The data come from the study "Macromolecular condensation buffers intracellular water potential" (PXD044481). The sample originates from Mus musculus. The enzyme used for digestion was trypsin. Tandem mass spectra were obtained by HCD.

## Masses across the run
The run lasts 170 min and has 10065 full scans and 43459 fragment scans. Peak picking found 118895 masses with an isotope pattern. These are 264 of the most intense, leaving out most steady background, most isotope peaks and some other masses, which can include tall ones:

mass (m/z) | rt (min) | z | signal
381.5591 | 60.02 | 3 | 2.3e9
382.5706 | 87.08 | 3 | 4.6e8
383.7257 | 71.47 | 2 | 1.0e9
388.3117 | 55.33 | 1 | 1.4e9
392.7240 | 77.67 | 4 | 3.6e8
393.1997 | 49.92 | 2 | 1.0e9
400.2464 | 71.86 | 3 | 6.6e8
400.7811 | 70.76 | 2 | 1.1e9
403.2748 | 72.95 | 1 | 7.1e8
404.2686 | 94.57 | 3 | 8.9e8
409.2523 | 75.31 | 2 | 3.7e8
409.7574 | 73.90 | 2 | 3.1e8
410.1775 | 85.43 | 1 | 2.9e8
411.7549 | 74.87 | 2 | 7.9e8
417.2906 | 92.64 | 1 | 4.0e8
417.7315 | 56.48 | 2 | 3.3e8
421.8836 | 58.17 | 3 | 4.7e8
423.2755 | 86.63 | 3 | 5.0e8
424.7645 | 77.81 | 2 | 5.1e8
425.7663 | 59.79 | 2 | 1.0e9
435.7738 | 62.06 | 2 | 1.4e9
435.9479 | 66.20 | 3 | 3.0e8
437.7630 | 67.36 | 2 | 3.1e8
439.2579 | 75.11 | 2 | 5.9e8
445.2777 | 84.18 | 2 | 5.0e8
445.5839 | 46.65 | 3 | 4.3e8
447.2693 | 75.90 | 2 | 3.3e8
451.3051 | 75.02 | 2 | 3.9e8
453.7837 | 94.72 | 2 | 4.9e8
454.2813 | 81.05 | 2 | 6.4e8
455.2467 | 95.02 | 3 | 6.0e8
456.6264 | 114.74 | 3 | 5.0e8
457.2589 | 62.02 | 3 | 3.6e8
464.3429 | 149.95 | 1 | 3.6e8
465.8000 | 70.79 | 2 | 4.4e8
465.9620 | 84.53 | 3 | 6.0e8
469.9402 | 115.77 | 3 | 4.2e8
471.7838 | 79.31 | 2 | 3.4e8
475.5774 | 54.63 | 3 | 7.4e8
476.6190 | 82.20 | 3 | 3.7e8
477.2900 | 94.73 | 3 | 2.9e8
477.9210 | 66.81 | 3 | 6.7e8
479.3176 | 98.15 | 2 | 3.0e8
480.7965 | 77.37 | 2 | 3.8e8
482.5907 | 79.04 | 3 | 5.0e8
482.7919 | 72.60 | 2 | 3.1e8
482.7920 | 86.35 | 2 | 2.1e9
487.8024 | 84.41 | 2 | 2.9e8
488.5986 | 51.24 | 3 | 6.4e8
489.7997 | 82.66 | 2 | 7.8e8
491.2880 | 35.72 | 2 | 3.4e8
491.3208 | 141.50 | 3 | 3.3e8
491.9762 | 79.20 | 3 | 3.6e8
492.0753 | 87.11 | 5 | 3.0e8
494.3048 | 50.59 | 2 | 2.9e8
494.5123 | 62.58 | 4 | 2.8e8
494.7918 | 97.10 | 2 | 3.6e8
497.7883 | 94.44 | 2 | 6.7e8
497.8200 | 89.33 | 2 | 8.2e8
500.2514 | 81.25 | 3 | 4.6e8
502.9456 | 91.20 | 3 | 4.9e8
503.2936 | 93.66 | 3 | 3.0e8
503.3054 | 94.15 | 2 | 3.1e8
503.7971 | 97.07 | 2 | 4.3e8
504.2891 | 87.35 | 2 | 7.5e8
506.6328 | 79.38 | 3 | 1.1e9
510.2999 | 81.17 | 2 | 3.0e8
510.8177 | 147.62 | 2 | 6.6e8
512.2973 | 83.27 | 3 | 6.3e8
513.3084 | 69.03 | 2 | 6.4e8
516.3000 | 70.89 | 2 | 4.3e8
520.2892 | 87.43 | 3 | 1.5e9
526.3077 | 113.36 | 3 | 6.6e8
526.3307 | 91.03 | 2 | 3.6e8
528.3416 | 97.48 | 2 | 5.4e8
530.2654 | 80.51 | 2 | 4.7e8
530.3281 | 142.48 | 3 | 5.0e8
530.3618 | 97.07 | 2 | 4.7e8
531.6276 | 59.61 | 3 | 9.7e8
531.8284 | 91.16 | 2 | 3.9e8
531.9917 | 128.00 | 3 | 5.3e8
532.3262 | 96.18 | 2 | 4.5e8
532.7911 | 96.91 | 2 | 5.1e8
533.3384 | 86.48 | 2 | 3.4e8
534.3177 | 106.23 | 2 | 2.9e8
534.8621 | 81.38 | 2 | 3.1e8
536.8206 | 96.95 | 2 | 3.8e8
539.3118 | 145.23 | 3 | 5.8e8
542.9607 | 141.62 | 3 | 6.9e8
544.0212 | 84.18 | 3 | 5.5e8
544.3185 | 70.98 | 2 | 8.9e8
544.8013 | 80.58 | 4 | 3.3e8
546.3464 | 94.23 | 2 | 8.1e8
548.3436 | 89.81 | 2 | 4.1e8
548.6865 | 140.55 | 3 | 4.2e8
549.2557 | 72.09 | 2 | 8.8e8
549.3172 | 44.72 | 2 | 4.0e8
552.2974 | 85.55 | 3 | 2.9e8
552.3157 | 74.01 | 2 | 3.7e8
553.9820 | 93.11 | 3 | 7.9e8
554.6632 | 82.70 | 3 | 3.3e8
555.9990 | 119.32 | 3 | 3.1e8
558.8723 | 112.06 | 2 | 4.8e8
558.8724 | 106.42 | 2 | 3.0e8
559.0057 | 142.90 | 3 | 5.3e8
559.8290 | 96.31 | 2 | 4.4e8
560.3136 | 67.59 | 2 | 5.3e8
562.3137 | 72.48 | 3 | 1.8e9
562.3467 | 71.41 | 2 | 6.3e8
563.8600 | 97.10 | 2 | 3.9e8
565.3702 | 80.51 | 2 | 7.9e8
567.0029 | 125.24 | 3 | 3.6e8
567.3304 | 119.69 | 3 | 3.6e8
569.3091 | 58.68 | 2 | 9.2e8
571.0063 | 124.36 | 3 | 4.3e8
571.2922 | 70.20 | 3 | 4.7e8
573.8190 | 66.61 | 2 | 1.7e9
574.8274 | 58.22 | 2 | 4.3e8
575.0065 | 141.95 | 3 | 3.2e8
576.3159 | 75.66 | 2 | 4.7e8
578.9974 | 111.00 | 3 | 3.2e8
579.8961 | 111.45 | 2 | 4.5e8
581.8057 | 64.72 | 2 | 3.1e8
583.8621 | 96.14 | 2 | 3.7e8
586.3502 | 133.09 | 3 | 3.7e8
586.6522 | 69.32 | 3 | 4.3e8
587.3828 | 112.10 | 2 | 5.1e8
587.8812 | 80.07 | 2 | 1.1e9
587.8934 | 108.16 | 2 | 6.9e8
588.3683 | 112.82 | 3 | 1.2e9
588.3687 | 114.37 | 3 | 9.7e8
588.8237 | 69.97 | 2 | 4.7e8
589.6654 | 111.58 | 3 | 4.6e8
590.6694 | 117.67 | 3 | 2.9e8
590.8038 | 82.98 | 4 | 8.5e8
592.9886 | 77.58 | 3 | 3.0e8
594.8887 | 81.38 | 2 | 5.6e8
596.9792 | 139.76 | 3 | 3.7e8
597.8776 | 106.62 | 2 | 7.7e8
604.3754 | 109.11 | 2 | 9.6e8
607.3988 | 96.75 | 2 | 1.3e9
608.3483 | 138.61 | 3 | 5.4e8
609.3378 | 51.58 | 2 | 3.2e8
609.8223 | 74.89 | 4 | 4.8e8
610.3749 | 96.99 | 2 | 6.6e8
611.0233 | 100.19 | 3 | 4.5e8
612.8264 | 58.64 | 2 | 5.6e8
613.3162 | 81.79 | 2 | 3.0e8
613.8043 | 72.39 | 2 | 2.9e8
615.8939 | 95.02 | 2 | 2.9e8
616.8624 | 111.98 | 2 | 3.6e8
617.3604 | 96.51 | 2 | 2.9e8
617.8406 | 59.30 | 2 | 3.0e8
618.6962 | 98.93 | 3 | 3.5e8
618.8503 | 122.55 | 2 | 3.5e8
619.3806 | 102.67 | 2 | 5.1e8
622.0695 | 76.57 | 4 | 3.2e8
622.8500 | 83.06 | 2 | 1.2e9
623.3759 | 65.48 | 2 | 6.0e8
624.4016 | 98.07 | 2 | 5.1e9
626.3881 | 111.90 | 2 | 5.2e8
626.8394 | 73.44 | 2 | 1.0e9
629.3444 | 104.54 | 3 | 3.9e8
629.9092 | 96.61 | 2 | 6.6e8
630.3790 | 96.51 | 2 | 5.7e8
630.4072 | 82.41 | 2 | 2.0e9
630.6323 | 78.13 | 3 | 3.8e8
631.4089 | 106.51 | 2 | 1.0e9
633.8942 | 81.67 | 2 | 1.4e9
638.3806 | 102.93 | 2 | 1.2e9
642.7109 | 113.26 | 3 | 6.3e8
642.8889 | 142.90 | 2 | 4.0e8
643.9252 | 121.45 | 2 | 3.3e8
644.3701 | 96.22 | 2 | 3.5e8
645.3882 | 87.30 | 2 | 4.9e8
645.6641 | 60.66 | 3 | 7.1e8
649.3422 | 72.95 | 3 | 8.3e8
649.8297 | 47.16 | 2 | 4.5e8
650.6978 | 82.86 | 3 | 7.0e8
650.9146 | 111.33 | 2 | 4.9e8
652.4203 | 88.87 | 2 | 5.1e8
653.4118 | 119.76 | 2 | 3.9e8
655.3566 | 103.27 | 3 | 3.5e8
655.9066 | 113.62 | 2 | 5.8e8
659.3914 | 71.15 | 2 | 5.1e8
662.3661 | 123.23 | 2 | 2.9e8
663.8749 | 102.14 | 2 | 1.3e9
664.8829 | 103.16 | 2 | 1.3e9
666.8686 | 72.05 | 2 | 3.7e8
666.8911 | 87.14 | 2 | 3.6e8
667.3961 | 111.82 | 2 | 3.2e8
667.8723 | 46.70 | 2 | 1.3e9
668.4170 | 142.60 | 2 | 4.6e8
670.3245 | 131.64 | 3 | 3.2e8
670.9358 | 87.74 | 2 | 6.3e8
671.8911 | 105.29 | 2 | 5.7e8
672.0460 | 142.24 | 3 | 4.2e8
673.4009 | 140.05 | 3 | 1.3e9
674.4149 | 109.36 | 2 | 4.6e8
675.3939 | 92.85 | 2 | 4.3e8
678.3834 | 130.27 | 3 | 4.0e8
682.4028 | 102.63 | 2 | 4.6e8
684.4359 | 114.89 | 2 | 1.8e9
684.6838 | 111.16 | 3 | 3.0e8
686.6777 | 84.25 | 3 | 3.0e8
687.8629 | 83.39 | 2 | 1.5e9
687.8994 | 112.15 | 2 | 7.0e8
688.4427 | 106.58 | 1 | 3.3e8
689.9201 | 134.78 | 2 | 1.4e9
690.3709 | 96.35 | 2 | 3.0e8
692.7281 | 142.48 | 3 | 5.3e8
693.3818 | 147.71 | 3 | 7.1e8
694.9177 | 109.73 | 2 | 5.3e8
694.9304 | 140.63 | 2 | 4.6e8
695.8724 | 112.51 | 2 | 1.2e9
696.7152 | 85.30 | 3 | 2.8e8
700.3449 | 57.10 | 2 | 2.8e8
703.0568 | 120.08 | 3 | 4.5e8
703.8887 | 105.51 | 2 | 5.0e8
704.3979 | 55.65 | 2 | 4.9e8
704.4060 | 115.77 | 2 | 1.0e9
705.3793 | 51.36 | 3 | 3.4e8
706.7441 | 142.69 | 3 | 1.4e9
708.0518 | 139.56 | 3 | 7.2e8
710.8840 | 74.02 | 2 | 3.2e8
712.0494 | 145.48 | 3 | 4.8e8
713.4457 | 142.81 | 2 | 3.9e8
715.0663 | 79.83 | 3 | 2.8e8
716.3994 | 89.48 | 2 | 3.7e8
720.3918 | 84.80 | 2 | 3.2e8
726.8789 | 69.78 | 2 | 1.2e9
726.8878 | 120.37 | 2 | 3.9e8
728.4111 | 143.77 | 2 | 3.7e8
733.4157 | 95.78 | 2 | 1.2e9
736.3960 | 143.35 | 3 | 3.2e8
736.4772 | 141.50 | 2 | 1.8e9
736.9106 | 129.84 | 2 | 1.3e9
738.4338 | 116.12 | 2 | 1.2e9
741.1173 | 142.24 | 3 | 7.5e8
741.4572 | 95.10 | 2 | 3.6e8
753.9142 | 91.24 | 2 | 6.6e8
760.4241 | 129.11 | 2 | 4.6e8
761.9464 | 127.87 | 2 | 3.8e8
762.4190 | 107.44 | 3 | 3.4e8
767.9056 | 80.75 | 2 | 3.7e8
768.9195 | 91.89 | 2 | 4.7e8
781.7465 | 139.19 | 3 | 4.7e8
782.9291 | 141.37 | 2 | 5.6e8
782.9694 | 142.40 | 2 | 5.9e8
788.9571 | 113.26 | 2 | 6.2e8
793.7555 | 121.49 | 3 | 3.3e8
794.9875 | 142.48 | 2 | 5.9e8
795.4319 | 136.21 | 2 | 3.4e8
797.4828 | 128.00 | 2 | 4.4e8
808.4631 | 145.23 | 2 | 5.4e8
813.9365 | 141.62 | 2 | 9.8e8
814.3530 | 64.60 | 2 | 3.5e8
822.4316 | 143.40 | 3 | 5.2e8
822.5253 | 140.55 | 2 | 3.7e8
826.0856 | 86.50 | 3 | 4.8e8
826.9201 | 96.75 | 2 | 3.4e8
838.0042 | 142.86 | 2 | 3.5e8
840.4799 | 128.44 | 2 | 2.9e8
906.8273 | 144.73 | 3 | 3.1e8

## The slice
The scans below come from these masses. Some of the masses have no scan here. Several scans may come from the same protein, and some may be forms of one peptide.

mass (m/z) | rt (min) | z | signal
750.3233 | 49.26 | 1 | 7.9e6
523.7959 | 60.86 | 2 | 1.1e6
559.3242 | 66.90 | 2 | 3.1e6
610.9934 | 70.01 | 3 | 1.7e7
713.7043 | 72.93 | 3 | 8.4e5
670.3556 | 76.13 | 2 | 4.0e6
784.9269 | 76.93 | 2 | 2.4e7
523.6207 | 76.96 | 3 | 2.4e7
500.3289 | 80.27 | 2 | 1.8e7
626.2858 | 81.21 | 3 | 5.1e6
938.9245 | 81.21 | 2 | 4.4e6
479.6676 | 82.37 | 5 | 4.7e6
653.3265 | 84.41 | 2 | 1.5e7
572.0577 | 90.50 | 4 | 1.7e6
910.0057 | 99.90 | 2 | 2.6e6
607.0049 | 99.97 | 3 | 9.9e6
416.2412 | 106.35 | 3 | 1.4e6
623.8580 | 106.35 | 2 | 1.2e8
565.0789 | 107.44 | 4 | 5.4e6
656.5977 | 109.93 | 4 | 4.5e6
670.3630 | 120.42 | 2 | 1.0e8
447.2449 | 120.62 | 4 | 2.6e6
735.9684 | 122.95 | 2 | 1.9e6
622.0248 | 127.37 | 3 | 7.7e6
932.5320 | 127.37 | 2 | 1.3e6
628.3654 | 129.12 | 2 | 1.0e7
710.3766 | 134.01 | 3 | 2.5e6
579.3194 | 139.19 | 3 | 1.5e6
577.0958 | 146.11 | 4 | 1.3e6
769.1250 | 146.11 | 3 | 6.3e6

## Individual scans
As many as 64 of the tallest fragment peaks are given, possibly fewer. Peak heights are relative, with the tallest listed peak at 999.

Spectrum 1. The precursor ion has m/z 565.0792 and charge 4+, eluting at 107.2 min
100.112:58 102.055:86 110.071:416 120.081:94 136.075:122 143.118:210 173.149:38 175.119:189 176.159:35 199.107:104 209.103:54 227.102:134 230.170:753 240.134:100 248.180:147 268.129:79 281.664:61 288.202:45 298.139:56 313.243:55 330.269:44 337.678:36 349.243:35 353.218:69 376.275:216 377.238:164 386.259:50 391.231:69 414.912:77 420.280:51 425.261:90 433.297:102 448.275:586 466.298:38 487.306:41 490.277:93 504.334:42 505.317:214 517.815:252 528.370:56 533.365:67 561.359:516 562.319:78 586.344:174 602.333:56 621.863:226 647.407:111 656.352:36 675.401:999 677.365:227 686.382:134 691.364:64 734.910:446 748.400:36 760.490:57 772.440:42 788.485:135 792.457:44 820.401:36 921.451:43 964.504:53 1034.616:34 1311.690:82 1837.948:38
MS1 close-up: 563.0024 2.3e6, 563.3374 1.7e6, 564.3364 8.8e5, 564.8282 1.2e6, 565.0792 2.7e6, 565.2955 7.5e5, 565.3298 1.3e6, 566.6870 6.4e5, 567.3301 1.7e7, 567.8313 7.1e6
Top candidate: (tmt)-FAINIPEAHK(tmt)GDEK(tmt) selected as M+1
Conf.: near certain, 99%
Other candidates: -
Protein: E3 ubiquitin-protein ligase listerin (Ltn1, Q6A009)
Matched peaks: imm E 102.06; imm H 110.07; imm F 120.08; internal PE-CO 199.11; internal AH 209.10; internal PE 227.10; intact tag 230.17; internal PEA 298.14; a1 349.24; y1 376.28; b1 377.24; y6^3+ 391.23; y7^3+ 414.91; a2 420.28; b2 448.28; y2-H2O 487.31; y9^3+ 490.28; y2 505.32; y5^2+ 517.82; a3 533.37; b3 561.36; y6^2+ 586.34; y3-H2O 602.33; y7^2+ 621.86; a4 647.41; b4 675.40; y4 677.37; y8^2+ 686.38; y9^2+ 734.91; a5 760.49; b5 788.49; internal PEAHK(tmt) 792.46; y5 1034.62

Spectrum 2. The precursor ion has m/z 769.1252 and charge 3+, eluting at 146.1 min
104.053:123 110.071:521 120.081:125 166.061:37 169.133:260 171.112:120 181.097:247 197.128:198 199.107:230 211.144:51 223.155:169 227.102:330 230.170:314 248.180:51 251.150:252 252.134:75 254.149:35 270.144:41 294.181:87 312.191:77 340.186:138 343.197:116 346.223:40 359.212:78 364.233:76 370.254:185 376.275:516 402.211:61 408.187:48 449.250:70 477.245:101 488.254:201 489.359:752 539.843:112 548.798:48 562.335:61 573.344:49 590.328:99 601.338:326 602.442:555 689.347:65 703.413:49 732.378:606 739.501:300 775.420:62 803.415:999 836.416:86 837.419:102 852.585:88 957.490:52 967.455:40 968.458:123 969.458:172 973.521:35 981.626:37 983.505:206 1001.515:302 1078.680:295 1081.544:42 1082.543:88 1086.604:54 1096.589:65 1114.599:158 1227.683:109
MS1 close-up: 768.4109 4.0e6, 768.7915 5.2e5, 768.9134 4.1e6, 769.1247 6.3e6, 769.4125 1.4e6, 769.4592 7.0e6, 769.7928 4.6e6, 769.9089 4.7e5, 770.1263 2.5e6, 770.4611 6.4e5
Top candidate: (tmt)-EELMAPTLLPELHLLK(tmt)
Conf.: near certain, 99%
Other candidates: -
Protein: Anaphase-promoting complex subunit 1 (Anapc1, P53995)
Matched peaks: imm M 104.05; imm H 110.07; internal PT-CO 171.11; internal PT-H2O 181.10; internal PT 199.11; internal LP 211.14; internal LH-CO 223.16; internal PE 227.10; intact tag 230.17; internal LH 251.15; internal APT-H2O 252.13; internal APT 270.14; internal PTL-H2O 294.18; internal PTL 312.19; internal LPE 340.19; b1 359.21; internal LHL 364.23; y4^2+ 370.25; y1 376.28; internal PELH 477.25; b2 488.25; y2 489.36; y7^2+ 539.84; a3 573.34; internal PELHL 590.33; b3 601.34; y3 602.44; internal PELHLL 703.41; b4 732.38; y4 739.50; a5 775.42; b5 803.42; y5 852.59; a7 973.52; y6 981.63; b7-H2O 983.51; b7 1001.52; y7 1078.68; a8 1086.60; b8-H2O 1096.59; b8 1114.60; b9 1227.68

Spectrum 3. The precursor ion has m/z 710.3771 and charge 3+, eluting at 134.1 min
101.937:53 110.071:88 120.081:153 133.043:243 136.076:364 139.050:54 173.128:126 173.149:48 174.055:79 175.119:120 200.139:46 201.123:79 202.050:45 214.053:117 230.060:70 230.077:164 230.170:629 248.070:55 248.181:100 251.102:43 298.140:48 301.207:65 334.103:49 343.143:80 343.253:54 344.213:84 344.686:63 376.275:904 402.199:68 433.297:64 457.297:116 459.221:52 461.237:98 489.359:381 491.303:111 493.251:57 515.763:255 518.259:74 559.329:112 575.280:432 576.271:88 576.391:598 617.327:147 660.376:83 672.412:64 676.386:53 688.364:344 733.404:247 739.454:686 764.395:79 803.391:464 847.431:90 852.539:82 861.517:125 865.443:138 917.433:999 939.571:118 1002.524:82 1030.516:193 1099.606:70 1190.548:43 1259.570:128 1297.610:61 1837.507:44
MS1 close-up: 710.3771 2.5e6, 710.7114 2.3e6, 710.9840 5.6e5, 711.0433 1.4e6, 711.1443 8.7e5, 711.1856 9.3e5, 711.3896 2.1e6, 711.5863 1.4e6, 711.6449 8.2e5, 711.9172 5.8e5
Top candidate: not identified

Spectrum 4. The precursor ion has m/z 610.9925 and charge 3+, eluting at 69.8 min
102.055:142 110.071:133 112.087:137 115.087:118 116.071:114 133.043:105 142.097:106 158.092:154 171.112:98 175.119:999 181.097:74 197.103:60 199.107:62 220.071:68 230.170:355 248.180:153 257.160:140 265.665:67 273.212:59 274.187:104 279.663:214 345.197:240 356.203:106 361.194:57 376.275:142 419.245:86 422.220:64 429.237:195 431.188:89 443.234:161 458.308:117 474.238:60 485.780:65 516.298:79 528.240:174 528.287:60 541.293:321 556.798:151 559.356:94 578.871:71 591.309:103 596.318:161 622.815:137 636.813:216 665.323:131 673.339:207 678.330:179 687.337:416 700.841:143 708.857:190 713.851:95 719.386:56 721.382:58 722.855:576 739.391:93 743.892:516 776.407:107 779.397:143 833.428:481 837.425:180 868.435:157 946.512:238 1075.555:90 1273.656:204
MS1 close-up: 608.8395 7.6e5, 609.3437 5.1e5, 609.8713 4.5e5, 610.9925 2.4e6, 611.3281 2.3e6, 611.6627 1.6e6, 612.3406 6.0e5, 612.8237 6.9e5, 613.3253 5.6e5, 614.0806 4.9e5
Top candidate: (tmt)-DGRPTELGGC(cam)TAIVR
Conf.: near certain, 99%
Other candidates: -
Protein: VIP36-like protein (Lman2l, P59481)
Matched peaks: imm E 102.06; imm R-NH3 112.09; imm C(cam) 133.04; y1-NH3 158.09; internal LG 171.11; y1 175.12; internal PT-H2O 181.10; internal PT 199.11; intact tag 230.17; y2-NH3 257.16; y2 274.19; b3^2+ 279.66; b1 345.20; b6^2+ 443.23; y4 458.31; b8^2+ 528.29; b3-NH3 541.29; b9^2+ 556.80; y5 559.36; b10^2+ 636.81; b11-H2O^2+ 678.33; b11^2+ 687.34; b12-H2O^2+ 713.85; y6 719.39; b12^2+ 722.86; b5-NH3 739.39; y14^2+ 743.89; y7 776.41; b13^2+ 779.40; y8 833.43; b6-NH3 868.44; y9 946.51; y10 1075.56; y12 1273.66

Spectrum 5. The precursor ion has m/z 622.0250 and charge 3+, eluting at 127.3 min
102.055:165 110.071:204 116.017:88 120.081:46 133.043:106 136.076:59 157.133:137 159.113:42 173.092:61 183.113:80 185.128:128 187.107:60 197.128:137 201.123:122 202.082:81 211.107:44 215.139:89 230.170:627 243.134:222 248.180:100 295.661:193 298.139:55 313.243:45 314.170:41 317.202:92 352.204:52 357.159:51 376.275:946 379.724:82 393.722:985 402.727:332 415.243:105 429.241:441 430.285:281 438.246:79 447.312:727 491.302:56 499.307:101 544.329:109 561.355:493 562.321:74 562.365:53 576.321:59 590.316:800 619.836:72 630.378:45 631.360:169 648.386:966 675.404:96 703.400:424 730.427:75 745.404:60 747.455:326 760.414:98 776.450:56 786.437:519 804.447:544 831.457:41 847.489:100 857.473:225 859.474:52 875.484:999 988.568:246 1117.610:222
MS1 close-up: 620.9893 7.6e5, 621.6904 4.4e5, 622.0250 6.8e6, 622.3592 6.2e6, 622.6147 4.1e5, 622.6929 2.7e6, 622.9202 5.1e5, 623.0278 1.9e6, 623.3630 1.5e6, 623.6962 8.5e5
Top candidate: (tmt)-SLC(cam)LTALEVSNAK(tmt)
Conf.: near certain, 99%
Other candidates: -
Protein: Anaphase-promoting complex subunit 1 (Anapc1, P53995)
Matched peaks: imm E 102.06; imm C(cam) 133.04; internal AL-CO 157.13; internal VS-CO 159.11; internal TA 173.09; internal AL 185.13; internal VS 187.11; internal LT-H2O 197.13; internal SN 202.08; internal LT 215.14; intact tag 230.17; internal LE 243.13; internal ALE 314.17; b1 317.20; y1 376.28; b2 430.29; y2 447.31; y3-NH3 544.33; y3 561.36; a3 562.32; b3 590.32; y4-H2O 630.38; y4-NH3 631.36; y4 648.39; a4 675.40; b4 703.40; y5-NH3 730.43; y5 747.46; a5 776.45; b5-H2O 786.44; b5 804.45; a6 847.49; b6-H2O 857.47; y6-NH3 859.47; b6 875.48; b7 988.57; b8 1117.61

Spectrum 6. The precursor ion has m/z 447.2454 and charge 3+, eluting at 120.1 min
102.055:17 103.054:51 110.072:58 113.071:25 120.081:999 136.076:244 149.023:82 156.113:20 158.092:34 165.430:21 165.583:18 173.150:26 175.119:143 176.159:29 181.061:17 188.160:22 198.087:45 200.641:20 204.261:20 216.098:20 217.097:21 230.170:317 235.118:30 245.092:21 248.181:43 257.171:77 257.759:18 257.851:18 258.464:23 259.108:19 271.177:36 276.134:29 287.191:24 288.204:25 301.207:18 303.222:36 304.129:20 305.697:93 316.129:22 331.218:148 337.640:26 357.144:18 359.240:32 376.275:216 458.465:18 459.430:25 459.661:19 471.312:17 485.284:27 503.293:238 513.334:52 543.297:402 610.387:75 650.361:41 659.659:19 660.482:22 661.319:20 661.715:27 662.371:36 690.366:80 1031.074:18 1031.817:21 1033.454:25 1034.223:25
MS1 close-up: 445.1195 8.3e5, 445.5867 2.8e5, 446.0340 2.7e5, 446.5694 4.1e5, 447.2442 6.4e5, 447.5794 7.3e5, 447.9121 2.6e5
Top candidate: (tmt)-TPDFFGSALR
Conf.: near certain, 99%
Other candidates: -
Protein: Integrin alpha-5 (Itga5, P11688)
Matched peaks: imm F 120.08; y1-NH3 158.09; y1 175.12; internal GSA-H2O 198.09; internal GSA 216.10; intact tag 230.17; y2-NH3 271.18; y2 288.20; a1 303.22; b1 331.22; y3 359.24; y5-H2O 485.28; y5 503.29; b3 543.30; y6 650.36; a4 662.37; b4 690.37

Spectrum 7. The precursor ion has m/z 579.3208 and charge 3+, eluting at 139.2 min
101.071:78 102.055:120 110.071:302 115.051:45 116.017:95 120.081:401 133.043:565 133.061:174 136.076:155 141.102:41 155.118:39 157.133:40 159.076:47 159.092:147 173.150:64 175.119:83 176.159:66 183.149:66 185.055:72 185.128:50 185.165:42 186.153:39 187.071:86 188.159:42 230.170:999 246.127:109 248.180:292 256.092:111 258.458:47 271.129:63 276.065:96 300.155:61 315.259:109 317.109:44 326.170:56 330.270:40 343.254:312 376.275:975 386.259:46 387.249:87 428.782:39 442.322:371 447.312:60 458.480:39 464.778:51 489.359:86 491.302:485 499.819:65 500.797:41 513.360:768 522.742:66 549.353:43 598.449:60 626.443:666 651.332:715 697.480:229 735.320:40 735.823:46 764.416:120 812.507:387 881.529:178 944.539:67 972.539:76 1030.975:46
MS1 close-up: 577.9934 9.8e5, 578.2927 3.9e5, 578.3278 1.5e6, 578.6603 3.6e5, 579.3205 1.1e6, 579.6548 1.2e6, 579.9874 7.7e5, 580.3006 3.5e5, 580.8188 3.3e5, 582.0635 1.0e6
Top candidate: (tmt)-LVALADC(cam)LC(cam)DK(tmt)
Conf.: near certain, 99%
Other candidates: -
Protein: E3 ubiquitin-protein ligase listerin (Ltn1, Q6A009)
Matched peaks: imm C(cam) 133.04; internal AL-CO 157.13; internal AD-CO 159.08; internal AL 185.13; internal AD 187.07; intact tag 230.17; internal DC(cam) 276.07; internal LAD 300.16; a1 315.26; y3^2+ 326.17; b1 343.25; y1 376.28; b2 442.32; y2 491.30; b3 513.36; a4 598.45; b4 626.44; y3 651.33; b5 697.48; y4 764.42; b6 812.51; a7 944.54; b7 972.54

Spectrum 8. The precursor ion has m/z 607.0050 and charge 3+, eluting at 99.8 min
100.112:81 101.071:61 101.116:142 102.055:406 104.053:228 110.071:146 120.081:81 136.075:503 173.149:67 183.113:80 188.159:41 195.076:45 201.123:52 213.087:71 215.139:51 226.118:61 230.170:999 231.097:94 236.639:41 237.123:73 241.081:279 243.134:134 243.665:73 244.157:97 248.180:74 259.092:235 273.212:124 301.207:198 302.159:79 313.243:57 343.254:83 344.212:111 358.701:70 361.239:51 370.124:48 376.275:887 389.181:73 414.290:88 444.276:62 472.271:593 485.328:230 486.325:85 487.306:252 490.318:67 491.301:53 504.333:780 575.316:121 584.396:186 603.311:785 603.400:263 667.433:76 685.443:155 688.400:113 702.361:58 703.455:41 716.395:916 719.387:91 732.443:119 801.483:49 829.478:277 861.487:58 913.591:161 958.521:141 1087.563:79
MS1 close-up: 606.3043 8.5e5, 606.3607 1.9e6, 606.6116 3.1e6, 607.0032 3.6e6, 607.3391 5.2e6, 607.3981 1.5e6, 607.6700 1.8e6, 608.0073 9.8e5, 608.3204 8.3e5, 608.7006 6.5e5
Top candidate: (tmt)-NQMLIEEEVQK(tmt)
Conf.: near certain, 99%
Other candidates: -
Protein: Ubiquitin carboxyl-terminal hydrolase isozyme L5 (Uchl5, Q9WUP7)
Matched peaks: imm Q 101.07; imm E 102.06; imm M 104.05; internal IE-CO 215.14; intact tag 230.17; internal EE-CO 231.10; internal EE-H2O 241.08; internal IE 243.13; y2-NH3^2+ 244.16; internal EE 259.09; b1 344.21; y1 376.28; a2 444.28; b2 472.27; y2-H2O 486.33; y2-NH3 487.31; y2 504.33; a3 575.32; b3 603.31; y3 603.40; a4 688.40; b4 716.40; y4 732.44; a5 801.48; b5 829.48; y5 861.49; b6 958.52; b7 1087.56

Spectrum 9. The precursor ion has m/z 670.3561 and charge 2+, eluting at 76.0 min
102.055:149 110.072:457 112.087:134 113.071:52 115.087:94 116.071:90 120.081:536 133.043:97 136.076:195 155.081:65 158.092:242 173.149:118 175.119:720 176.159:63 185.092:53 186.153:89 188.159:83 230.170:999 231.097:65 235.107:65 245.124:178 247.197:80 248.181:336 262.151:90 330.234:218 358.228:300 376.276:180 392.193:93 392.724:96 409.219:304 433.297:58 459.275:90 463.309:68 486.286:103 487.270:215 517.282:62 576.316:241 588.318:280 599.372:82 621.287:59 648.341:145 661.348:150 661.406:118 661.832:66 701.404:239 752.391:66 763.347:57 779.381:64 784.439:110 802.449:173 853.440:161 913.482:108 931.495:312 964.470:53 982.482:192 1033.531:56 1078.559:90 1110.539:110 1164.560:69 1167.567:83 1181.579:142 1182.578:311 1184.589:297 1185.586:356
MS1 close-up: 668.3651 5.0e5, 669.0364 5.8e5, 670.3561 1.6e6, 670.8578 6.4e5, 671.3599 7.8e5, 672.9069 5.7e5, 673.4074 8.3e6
Top candidate: (tmt)-QETLTEFSR
Conf.: near certain, 99%
Other candidates: -
Protein: IQ calmodulin-binding motif-containing protein 1 (Iqcb1, Q8BP00)
Matched peaks: imm E 102.06; imm R-NH3 112.09; imm F 120.08; y1-NH3 158.09; y1 175.12; intact tag 230.17; internal ET 231.10; internal FS 235.11; y2-NH3 245.12; y2 262.15; a1 330.23; b1 358.23; y3-NH3 392.19; y3 409.22; a2 459.28; b2 487.27; b3 588.32; precursor-H2O^2+ 661.35; b4 701.40; y6 752.39; b5-H2O 784.44; b5 802.45; y7 853.44; b6-H2O 913.48; b6 931.50; y8-H2O 964.47; y8 982.48; b7 1078.56

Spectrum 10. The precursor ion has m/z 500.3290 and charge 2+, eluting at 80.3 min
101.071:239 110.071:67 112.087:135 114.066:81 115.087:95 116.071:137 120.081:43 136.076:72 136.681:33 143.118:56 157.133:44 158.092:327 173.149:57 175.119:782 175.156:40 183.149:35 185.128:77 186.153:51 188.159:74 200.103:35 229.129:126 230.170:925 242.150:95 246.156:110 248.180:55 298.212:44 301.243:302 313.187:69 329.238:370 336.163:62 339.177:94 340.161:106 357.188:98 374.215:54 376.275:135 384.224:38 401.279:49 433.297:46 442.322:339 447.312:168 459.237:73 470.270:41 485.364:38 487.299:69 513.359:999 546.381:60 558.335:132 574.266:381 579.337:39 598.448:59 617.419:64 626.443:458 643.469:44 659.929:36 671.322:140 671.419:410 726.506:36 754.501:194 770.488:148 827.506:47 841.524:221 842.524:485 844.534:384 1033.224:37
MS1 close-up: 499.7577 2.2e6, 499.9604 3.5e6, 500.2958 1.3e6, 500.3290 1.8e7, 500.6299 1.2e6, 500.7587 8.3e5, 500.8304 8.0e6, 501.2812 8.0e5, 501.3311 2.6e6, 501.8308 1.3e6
Top candidate: (tmt)-VLALQAR
Conf.: toss-up, 50%
Other candidates: (tmt)-VLAIQAR [toss-up, 50%]
Protein: SRSF protein kinase 1 (Srpk1, O70551)
Matched peaks, assuming the first: imm Q 101.07; imm R-NH3 112.09; internal LA-CO 157.13; y1-NH3 158.09; y1 175.12; internal LA 185.13; internal QA 200.10; y2-NH3 229.13; intact tag 230.17; internal LQ 242.15; y2 246.16; internal LAL 298.21; a1 301.24; internal ALQ 313.19; b1 329.24; y3-NH3 357.19; y3 374.22; internal ALQA 384.22; b2 442.32; y4-NH3 470.27; a3 485.36; y4 487.30; b3 513.36; y5 558.34; a4 598.45; b4 626.44; y6 671.42; a5 726.51; b5 754.50

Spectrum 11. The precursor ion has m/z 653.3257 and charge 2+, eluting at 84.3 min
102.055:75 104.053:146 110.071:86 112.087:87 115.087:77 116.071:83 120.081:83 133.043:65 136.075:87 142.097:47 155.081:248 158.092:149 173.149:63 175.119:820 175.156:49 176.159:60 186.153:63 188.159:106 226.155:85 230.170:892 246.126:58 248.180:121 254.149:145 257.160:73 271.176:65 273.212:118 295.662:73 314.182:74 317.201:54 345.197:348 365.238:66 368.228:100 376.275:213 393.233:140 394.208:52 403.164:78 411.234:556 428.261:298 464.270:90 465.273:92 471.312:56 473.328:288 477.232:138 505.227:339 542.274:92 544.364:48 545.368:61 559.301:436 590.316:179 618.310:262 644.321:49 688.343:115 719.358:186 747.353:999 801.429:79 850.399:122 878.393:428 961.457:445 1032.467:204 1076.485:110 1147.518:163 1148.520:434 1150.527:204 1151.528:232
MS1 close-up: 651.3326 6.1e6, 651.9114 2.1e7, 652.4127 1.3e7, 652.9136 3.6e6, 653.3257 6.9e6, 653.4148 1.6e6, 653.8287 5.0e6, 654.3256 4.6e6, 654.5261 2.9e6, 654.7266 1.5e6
Top candidate: (tmt)-DC(cam)IEMPGVR
Conf.: near certain, 99%
Other candidates: -
Protein: VIP36-like protein (Lman2l, P59481)
Matched peaks: imm E 102.06; imm M 104.05; imm R-NH3 112.09; imm C(cam) 133.04; internal PG 155.08; y1-NH3 158.09; y1 175.12; intact tag 230.17; internal PGV 254.15; y2-NH3 257.16; y3-NH3 314.18; a1 317.20; b1 345.20; internal C(cam)IE 403.16; y4-NH3 411.23; y4 428.26; a2 477.23; b2 505.23; y5-NH3 542.27; y5 559.30; a3 590.32; b3 618.31; precursor-H2O^2+ 644.32; y6 688.34; a4 719.36; b4 747.35; y7 801.43; a5 850.40; b5 878.39; y8 961.46; b7 1032.47

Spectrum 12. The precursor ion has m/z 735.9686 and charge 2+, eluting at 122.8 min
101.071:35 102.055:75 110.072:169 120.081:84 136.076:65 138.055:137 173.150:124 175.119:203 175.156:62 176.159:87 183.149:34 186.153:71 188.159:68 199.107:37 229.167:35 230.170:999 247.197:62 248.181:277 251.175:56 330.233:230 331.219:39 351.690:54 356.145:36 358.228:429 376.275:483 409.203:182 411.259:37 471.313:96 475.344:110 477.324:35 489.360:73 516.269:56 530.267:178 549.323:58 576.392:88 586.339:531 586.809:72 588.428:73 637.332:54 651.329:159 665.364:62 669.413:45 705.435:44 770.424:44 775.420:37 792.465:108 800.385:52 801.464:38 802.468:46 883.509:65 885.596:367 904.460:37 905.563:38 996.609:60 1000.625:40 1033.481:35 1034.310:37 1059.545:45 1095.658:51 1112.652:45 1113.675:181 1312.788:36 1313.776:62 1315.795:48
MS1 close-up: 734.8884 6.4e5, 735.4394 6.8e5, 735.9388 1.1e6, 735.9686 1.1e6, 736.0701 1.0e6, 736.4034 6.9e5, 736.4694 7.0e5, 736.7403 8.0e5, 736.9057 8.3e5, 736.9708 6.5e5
Top candidate: (tmt)-QLDPSLLVK(tmt)
Conf.: near certain, 99%
Other candidates: -
Protein: Trinucleotide repeat-containing gene 6A protein (Tnrc6a, Q3UHK8)
Matched peaks: imm Q 101.07; intact tag 230.17; a1 330.23; b1 358.23; y1 376.28; internal PSLL 411.26; b2 471.31; y2 475.34; b3 586.34; y3 588.43; b5 770.42; b6 883.51; y6 885.60; y7 1000.63; b8 1095.66

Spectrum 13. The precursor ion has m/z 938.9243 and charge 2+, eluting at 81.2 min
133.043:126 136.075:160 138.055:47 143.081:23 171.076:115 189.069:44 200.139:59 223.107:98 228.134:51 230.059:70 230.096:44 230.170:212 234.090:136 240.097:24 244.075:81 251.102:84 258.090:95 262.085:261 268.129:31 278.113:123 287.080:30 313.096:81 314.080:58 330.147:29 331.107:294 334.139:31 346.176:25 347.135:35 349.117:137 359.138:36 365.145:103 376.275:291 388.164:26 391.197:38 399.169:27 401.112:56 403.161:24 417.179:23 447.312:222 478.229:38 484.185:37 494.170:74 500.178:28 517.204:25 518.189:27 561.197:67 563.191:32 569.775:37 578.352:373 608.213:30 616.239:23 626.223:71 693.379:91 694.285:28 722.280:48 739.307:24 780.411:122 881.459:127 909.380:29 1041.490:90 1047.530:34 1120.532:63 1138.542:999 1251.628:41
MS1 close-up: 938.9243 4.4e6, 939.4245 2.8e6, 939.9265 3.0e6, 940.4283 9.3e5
Top candidate: C(cam)TSYNIPC(cam)TSDMAK(tmt)
Conf.: near certain, 99%
Other candidates: -
Protein: SEC24 homolog C, COPII coat complex component (Sec24c, G3X972)
Matched peaks: a1 133.04; imm Y 136.08; internal NI-CO 200.14; internal SY-CO 223.11; internal NI 228.13; internal PC(cam)-CO 230.10; intact tag 230.17; a2 234.09; b2-H2O 244.08; internal SY 251.10; internal PC(cam) 258.09; b2 262.09; internal YN 278.11; b3-H2O 331.11; internal SYN-H2O 347.14; b3 349.12; internal PC(cam)T 359.14; internal SYN 365.15; y1 376.28; internal YNI 391.20; y2 447.31; internal SYNI 478.23; b4-H2O 494.17; internal PC(cam)TSD 561.20; y8^2+ 569.78; y3 578.35; b5-H2O 608.21; b5 626.22; y4 693.38; b6-NH3 722.28; b6 739.31; y5 780.41; y6 881.46; y7 1041.49; y8-H2O 1120.53; y8 1138.54; y9 1251.63

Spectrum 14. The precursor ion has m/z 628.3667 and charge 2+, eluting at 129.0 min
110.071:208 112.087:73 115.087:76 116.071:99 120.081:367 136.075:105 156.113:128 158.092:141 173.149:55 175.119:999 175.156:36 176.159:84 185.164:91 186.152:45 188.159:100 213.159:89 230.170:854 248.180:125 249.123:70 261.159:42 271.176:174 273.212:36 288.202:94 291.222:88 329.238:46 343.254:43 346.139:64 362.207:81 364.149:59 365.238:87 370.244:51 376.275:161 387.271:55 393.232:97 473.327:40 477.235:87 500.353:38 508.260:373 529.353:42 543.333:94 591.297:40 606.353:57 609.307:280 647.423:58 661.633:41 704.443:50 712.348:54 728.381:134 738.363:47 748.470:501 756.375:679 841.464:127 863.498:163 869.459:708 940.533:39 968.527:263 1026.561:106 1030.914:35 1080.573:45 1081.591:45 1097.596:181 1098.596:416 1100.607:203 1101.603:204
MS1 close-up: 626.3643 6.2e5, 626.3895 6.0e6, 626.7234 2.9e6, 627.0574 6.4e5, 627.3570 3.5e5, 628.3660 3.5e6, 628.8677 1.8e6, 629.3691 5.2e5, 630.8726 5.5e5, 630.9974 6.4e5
Top candidate: (tmt)-YDTFLVIR
Conf.: near certain, 99%
Other candidates: -
Protein: VIP36-like protein (Lman2l, P59481)
Matched peaks: imm R-NH3 112.09; imm F 120.08; imm Y 136.08; y1-NH3 158.09; y1 175.12; internal LV-CO 185.16; internal LV 213.16; intact tag 230.17; internal TF 249.12; internal FL 261.16; y2-NH3 271.18; y2 288.20; internal DTF-H2O 346.14; internal TFL 362.21; internal DTF 364.15; a1 365.24; y3-NH3 370.24; y3 387.27; b1 393.23; internal DTFL 477.24; y4 500.35; b2 508.26; b3-H2O 591.30; b3 609.31; y5 647.42; a4 728.38; b4-H2O 738.36; y6 748.47; b4 756.38; a5 841.46; y7 863.50; b5 869.46; a6 940.53; b6 968.53

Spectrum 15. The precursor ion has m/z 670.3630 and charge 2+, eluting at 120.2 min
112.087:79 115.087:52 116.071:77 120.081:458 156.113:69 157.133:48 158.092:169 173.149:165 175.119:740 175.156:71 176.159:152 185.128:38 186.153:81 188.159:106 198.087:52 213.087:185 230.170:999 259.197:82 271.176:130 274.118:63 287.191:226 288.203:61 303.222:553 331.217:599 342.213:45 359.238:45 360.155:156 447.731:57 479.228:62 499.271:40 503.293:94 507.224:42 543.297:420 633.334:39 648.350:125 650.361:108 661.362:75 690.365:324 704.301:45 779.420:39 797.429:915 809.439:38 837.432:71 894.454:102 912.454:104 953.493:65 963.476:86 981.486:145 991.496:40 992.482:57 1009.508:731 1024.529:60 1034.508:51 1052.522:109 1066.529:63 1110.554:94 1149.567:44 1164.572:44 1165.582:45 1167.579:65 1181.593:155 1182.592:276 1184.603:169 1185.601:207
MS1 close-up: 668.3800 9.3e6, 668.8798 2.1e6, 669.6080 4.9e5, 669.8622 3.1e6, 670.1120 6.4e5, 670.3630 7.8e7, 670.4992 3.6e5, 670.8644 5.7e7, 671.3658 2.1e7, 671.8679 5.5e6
Same neutral mass as scan 6, at another charge and at about the same time. The peaks in common include scan 6's b1, b3, b4, y1, y2, y3, y5 and y6.
Top candidate: (tmt)-TPDFFGSALR
Conf.: near certain, 99%
Other candidates: -
Protein: Integrin alpha-5 (Itga5, P11688)
Matched peaks: imm R-NH3 112.09; imm F 120.08; internal AL-CO 157.13; y1-NH3 158.09; y1 175.12; internal AL 185.13; internal PD 213.09; intact tag 230.17; y2-NH3 271.18; y2 288.20; a1 303.22; b1 331.22; y3-NH3 342.21; y3 359.24; internal PDF 360.16; y8-H2O^2+ 447.73; y5 503.29; internal PDFF 507.22; b3 543.30; y6-NH3 633.33; y6 650.36; precursor-H2O^2+ 661.36; b4 690.37; y7-H2O 779.42; y7 797.43; a5 809.44; b5 837.43; b6 894.45; y8 912.45; a7 953.49; b7-H2O 963.48; b7 981.49; y9-H2O 991.50; y9-NH3 992.48; y9 1009.51; a8 1024.53; b8-H2O 1034.51; b8 1052.52

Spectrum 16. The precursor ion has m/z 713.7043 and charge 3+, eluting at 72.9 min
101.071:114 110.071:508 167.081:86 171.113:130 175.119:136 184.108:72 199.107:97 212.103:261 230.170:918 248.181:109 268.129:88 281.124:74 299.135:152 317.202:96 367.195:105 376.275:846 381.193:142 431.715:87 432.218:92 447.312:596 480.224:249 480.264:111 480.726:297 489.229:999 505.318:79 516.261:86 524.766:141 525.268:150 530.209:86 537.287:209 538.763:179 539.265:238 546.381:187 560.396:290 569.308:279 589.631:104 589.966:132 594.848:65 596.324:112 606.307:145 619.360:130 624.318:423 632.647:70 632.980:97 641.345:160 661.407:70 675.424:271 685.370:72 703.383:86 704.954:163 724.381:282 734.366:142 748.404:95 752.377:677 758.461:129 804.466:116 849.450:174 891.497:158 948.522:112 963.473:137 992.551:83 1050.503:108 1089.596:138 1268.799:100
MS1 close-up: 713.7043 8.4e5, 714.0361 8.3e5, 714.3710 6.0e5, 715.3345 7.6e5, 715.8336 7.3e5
Top candidate: (tmt)-SYGSQPNSPTSEDLAK(tmt)
Conf.: near certain, 99%
Other candidates: -
Protein: Cingulin-like protein 1 (Cgnl1, Q6AW69)
Matched peaks: imm Q 101.07; intact tag 230.17; internal PNS-H2O 281.12; internal PNS 299.14; b1 317.20; y1 376.28; y2 447.31; b2 480.26; internal PTSED 530.21; b3 537.29; y3 560.40; a4 596.32; b4-H2O 606.31; b4 624.32; y4 675.42; a5 724.38; b5-H2O 734.37; b5 752.38; y5 804.47; y6 891.50; b7 963.47; y7 992.55; b8 1050.50; y8 1089.60

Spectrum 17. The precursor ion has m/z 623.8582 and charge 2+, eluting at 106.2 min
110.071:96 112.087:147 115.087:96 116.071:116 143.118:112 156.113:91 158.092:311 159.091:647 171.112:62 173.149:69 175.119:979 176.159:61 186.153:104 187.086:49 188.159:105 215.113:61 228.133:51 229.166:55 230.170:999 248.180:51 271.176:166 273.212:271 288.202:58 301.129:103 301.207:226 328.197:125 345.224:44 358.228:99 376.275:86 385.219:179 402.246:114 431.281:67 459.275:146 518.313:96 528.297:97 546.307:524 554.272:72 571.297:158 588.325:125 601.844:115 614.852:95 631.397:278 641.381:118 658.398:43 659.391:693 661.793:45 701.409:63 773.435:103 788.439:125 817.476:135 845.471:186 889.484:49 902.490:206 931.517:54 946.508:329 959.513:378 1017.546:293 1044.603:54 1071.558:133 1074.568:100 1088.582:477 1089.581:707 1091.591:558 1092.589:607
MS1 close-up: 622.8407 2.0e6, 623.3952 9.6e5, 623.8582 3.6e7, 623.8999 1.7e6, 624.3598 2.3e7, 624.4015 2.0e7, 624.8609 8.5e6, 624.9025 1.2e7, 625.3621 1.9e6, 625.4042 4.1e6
Top candidate: (tmt)-AGTSLWGGLR
Conf.: near certain, 99%
Other candidates: -
Protein: Integrin alpha-5 (Itga5, P11688)
Matched peaks: imm R-NH3 112.09; internal GL-CO 143.12; y1-NH3 158.09; imm W 159.09; internal GL 171.11; y1 175.12; internal GGL 228.13; intact tag 230.17; y2-NH3 271.18; a1 273.21; y2 288.20; internal WGG 301.13; b1 301.21; y3-NH3 328.20; y3 345.22; b2 358.23; y4-NH3 385.22; y4 402.25; a3 431.28; b3 459.28; a4 518.31; b4-H2O 528.30; b4 546.31; y5-NH3 571.30; y5 588.33; precursor-H2O^2+ 614.85; a5 631.40; b5-H2O 641.38; b5 659.39; y6 701.41; y7 788.44; a6 817.48; b6 845.47; y8 889.48; b7 902.49; a8 931.52; y9 946.51; b8 959.51

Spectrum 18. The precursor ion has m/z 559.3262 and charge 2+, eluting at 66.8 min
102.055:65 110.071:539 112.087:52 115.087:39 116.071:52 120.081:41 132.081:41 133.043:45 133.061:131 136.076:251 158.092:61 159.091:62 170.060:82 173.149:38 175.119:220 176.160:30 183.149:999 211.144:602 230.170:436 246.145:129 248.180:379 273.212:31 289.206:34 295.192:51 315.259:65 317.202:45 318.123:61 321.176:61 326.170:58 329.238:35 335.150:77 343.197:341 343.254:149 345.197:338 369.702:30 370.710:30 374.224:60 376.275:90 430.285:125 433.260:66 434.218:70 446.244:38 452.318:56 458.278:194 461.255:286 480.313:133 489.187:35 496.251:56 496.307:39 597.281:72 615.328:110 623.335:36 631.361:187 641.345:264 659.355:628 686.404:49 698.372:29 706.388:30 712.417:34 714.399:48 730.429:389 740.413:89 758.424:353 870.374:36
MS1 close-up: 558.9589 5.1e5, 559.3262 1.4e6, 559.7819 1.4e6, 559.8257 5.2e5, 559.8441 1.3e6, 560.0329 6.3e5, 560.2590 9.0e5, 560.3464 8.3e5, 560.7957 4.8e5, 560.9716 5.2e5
Top candidate: not identified

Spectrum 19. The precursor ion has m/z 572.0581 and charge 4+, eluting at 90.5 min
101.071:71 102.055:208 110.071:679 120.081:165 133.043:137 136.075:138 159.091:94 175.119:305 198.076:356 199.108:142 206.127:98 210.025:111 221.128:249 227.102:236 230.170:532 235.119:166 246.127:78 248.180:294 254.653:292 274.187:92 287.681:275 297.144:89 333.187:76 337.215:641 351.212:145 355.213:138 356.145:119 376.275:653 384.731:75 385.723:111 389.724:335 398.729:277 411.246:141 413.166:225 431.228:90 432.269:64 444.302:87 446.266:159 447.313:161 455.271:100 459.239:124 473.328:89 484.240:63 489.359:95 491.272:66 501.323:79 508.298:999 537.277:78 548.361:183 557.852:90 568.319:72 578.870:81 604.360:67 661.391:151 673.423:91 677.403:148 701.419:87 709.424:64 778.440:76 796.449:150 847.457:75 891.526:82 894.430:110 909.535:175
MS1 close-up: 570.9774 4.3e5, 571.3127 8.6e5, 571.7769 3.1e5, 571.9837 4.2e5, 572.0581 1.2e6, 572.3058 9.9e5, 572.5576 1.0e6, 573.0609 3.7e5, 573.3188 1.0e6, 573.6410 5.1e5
Top candidate: (tmt)-TLQHSLPEEGVELDPHVR
Conf.: near certain, 99%
Other candidates: -
Protein: Dedicator of cytokinesis protein 8 (Dock8, Q8C147)
Matched peaks: imm Q 101.07; imm E 102.06; imm H 110.07; y1 175.12; y3^2+ 206.13; intact tag 230.17; y4^2+ 254.65; y2 274.19; b4^2+ 355.21; internal PEE 356.15; b5-H2O^2+ 389.72; b5^2+ 398.73; y3 411.25; internal PEEG 413.17; b2 444.30; b6-H2O^2+ 446.27; b6^2+ 455.27; y4-NH3 491.27; y4 508.30; b8^2+ 568.32; b4 709.42; b5-H2O 778.44; b5 796.45; b6-H2O 891.53; b6 909.54

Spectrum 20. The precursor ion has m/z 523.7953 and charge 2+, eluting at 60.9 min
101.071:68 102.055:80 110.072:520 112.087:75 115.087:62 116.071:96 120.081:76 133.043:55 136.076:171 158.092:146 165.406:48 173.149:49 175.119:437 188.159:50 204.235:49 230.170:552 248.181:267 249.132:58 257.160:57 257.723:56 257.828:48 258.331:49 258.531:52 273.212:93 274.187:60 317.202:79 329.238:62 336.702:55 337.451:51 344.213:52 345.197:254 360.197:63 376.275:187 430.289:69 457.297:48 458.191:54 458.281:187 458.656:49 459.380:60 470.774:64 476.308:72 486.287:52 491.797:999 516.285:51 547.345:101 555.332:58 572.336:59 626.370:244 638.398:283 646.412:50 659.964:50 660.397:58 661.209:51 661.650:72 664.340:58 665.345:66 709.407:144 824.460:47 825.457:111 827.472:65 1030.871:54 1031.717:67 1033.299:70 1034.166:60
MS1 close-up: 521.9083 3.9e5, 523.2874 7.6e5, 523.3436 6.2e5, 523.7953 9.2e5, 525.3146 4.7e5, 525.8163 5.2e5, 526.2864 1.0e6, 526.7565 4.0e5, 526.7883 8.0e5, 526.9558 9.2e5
Top candidate: (tmt)-DLPAM(ox)VR
Conf.: near certain, 99%
Other candidates: -
Protein: E3 ubiquitin-protein ligase listerin (Ltn1, Q6A009)
Matched peaks: imm R-NH3 112.09; y1-NH3 158.09; y1 175.12; intact tag 230.17; y2-NH3 257.16; y2 274.19; a1 317.20; b1 345.20; a2 430.29; b2 458.28; precursor-CH4SO^2+ 491.80; b3 555.33; b4 626.37; y6-CH4SO 638.40; b5-CH4SO 709.41

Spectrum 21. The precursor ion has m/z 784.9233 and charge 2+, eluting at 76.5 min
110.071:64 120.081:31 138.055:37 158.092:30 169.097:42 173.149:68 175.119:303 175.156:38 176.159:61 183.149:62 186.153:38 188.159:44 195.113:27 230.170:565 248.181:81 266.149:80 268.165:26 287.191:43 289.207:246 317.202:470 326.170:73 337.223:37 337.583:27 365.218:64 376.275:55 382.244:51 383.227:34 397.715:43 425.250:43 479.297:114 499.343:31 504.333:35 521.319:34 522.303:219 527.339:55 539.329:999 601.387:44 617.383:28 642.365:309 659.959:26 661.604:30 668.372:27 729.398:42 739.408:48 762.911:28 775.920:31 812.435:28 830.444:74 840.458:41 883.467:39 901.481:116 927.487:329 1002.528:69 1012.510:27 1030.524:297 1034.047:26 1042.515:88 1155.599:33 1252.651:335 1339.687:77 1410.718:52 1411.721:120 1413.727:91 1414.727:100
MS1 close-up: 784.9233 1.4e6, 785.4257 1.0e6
Top candidate: (tmt)-SPLDSTAEPPAVR
Conf.: near certain, 99%
Other candidates: -
Protein: SEC24 homolog C, COPII coat complex component (Sec24c, G3X972)
Matched peaks: y1-NH3 158.09; internal PA 169.10; y1 175.12; internal PP 195.11; intact tag 230.17; internal PPA 266.15; internal PAV 268.17; a1 289.21; b1 317.20; internal PLD 326.17; internal PPAV 365.22; y4-NH3 425.25; a3 499.34; y5-NH3 522.30; b3 527.34; y5 539.33; b4 642.37; y6 668.37; b5 729.40; y7 739.41; precursor-H2O^2+ 775.92; b6-H2O 812.44; b6 830.44; y8 840.46; b7-H2O 883.47; b7 901.48; y9 927.49; a8 1002.53; b8-H2O 1012.51; b8 1030.52; y10 1042.52; y11 1155.60; y12 1252.65

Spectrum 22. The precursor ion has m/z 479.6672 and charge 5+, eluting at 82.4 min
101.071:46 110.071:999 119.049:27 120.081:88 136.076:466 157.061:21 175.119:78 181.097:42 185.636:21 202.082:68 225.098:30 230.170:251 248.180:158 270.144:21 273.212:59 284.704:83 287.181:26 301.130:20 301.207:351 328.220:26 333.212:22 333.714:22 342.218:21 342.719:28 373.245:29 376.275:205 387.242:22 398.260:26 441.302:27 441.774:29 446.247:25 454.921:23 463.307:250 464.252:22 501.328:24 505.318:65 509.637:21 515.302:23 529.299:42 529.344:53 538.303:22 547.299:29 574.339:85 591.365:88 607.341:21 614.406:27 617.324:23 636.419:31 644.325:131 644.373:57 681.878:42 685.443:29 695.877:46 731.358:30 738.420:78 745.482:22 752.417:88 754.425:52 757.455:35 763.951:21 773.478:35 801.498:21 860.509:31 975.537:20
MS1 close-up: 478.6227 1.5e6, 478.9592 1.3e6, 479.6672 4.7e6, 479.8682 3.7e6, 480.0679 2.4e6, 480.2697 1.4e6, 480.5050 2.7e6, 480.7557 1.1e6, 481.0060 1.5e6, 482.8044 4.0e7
Top candidate: (tmt)-APMDSHGLRPVLHYQSK(tmt)
Conf.: near certain, 99%
Other candidates: -
Protein: Integrin alpha-5 (Itga5, P11688)
Matched peaks: imm Q 101.07; imm H 110.07; imm Y 136.08; internal SH 225.10; intact tag 230.17; a1 273.21; y3-H2O^2+ 287.18; internal HY 301.13; b1 301.21; y1 376.28; b2 398.26; y5^2+ 446.25; y2 463.31; b11^3+ 464.25; y11^3+ 509.64; b3 529.30; y3-NH3 574.34; y3 591.37; b4 644.33; b11^2+ 695.88; b5 731.36; b12^2+ 752.42; y4 754.43; y11^2+ 763.95

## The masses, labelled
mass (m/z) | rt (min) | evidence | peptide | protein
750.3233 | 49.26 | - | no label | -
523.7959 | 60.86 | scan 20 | (tmt)-DLPAM(ox)VR | Ltn1
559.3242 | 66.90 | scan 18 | no label | -
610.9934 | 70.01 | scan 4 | (tmt)-DGRPTELGGC(cam)TAIVR | Lman2l
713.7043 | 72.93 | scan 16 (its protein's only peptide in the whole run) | (tmt)-SYGSQPNSPTSEDLAK(tmt) | Cgnl1 (rests on one peptide)
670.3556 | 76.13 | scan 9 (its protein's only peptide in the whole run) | (tmt)-QETLTEFSR | Iqcb1 (rests on one peptide)
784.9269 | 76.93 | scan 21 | (tmt)-SPLDSTAEPPAVR | Sec24c
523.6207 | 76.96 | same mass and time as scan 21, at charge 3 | (tmt)-SPLDSTAEPPAVR | Sec24c
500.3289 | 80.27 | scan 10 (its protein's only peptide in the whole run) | (tmt)-VLALQAR (I or L uncertain) | Srpk1 (rests on one peptide)
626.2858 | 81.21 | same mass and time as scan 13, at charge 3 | C(cam)TSYNIPC(cam)TSDMAK(tmt) | Sec24c
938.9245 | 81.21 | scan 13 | C(cam)TSYNIPC(cam)TSDMAK(tmt) | Sec24c
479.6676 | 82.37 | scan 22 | (tmt)-APMDSHGLRPVLHYQSK(tmt) | Itga5
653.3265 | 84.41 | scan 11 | (tmt)-DC(cam)IEMPGVR | Lman2l
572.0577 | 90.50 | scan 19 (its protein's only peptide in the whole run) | (tmt)-TLQHSLPEEGVELDPHVR | Dock8 (rests on one peptide)
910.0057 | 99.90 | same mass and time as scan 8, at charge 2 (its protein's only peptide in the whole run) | (tmt)-NQMLIEEEVQK(tmt) | Uchl5 (rests on one peptide)
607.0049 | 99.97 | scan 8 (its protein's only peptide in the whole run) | (tmt)-NQMLIEEEVQK(tmt) | Uchl5 (rests on one peptide)
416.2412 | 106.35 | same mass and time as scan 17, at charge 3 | (tmt)-AGTSLWGGLR | Itga5
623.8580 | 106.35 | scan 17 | (tmt)-AGTSLWGGLR | Itga5
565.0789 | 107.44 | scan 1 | (tmt)-FAINIPEAHK(tmt)GDEK(tmt) selected as M+1 | Ltn1
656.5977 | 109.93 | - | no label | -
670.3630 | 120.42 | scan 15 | (tmt)-TPDFFGSALR | Itga5
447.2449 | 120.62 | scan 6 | (tmt)-TPDFFGSALR | Itga5
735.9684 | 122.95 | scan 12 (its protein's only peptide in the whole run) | (tmt)-QLDPSLLVK(tmt) | Tnrc6a (rests on one peptide)
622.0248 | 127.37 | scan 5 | (tmt)-SLC(cam)LTALEVSNAK(tmt) | Anapc1
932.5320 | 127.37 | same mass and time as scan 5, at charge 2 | (tmt)-SLC(cam)LTALEVSNAK(tmt) | Anapc1
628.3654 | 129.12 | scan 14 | (tmt)-YDTFLVIR | Lman2l
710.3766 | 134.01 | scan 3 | no label | -
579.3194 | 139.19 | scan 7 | (tmt)-LVALADC(cam)LC(cam)DK(tmt) | Ltn1
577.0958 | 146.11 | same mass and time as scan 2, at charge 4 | (tmt)-EELMAPTLLPELHLLK(tmt) | Anapc1
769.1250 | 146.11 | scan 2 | (tmt)-EELMAPTLLPELHLLK(tmt) | Anapc1

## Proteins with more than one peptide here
- Scans 1, 7 and 20: 3 peptides of E3 ubiquitin-protein ligase listerin (Ltn1, Q6A009). These scans cover residues 541-554, 745-755 and 1575-1581 of its 1767 residues.
- Scans 2 and 5: 2 peptides of Anaphase-promoting complex subunit 1 (Anapc1, P53995). These scans cover residues 727-739 and 1649-1664 of its 1944 residues.
- Scans 4, 11 and 14: 3 peptides of VIP36-like protein (Lman2l, P59481). These scans cover residues 190-204, 208-215 and 235-243 of its 347 residues.
- Scans 6, 15, 17 and 22: 3 peptides of Integrin alpha-5 (Itga5, P11688). These scans cover residues 455-464, 619-635 and 742-751 of its 1053 residues.
- Scans 13 and 21: 2 peptides of SEC24 homolog C, COPII coat complex component (Sec24c, G3X972). These scans cover residues 378-391 and 959-971 of its 1096 residues.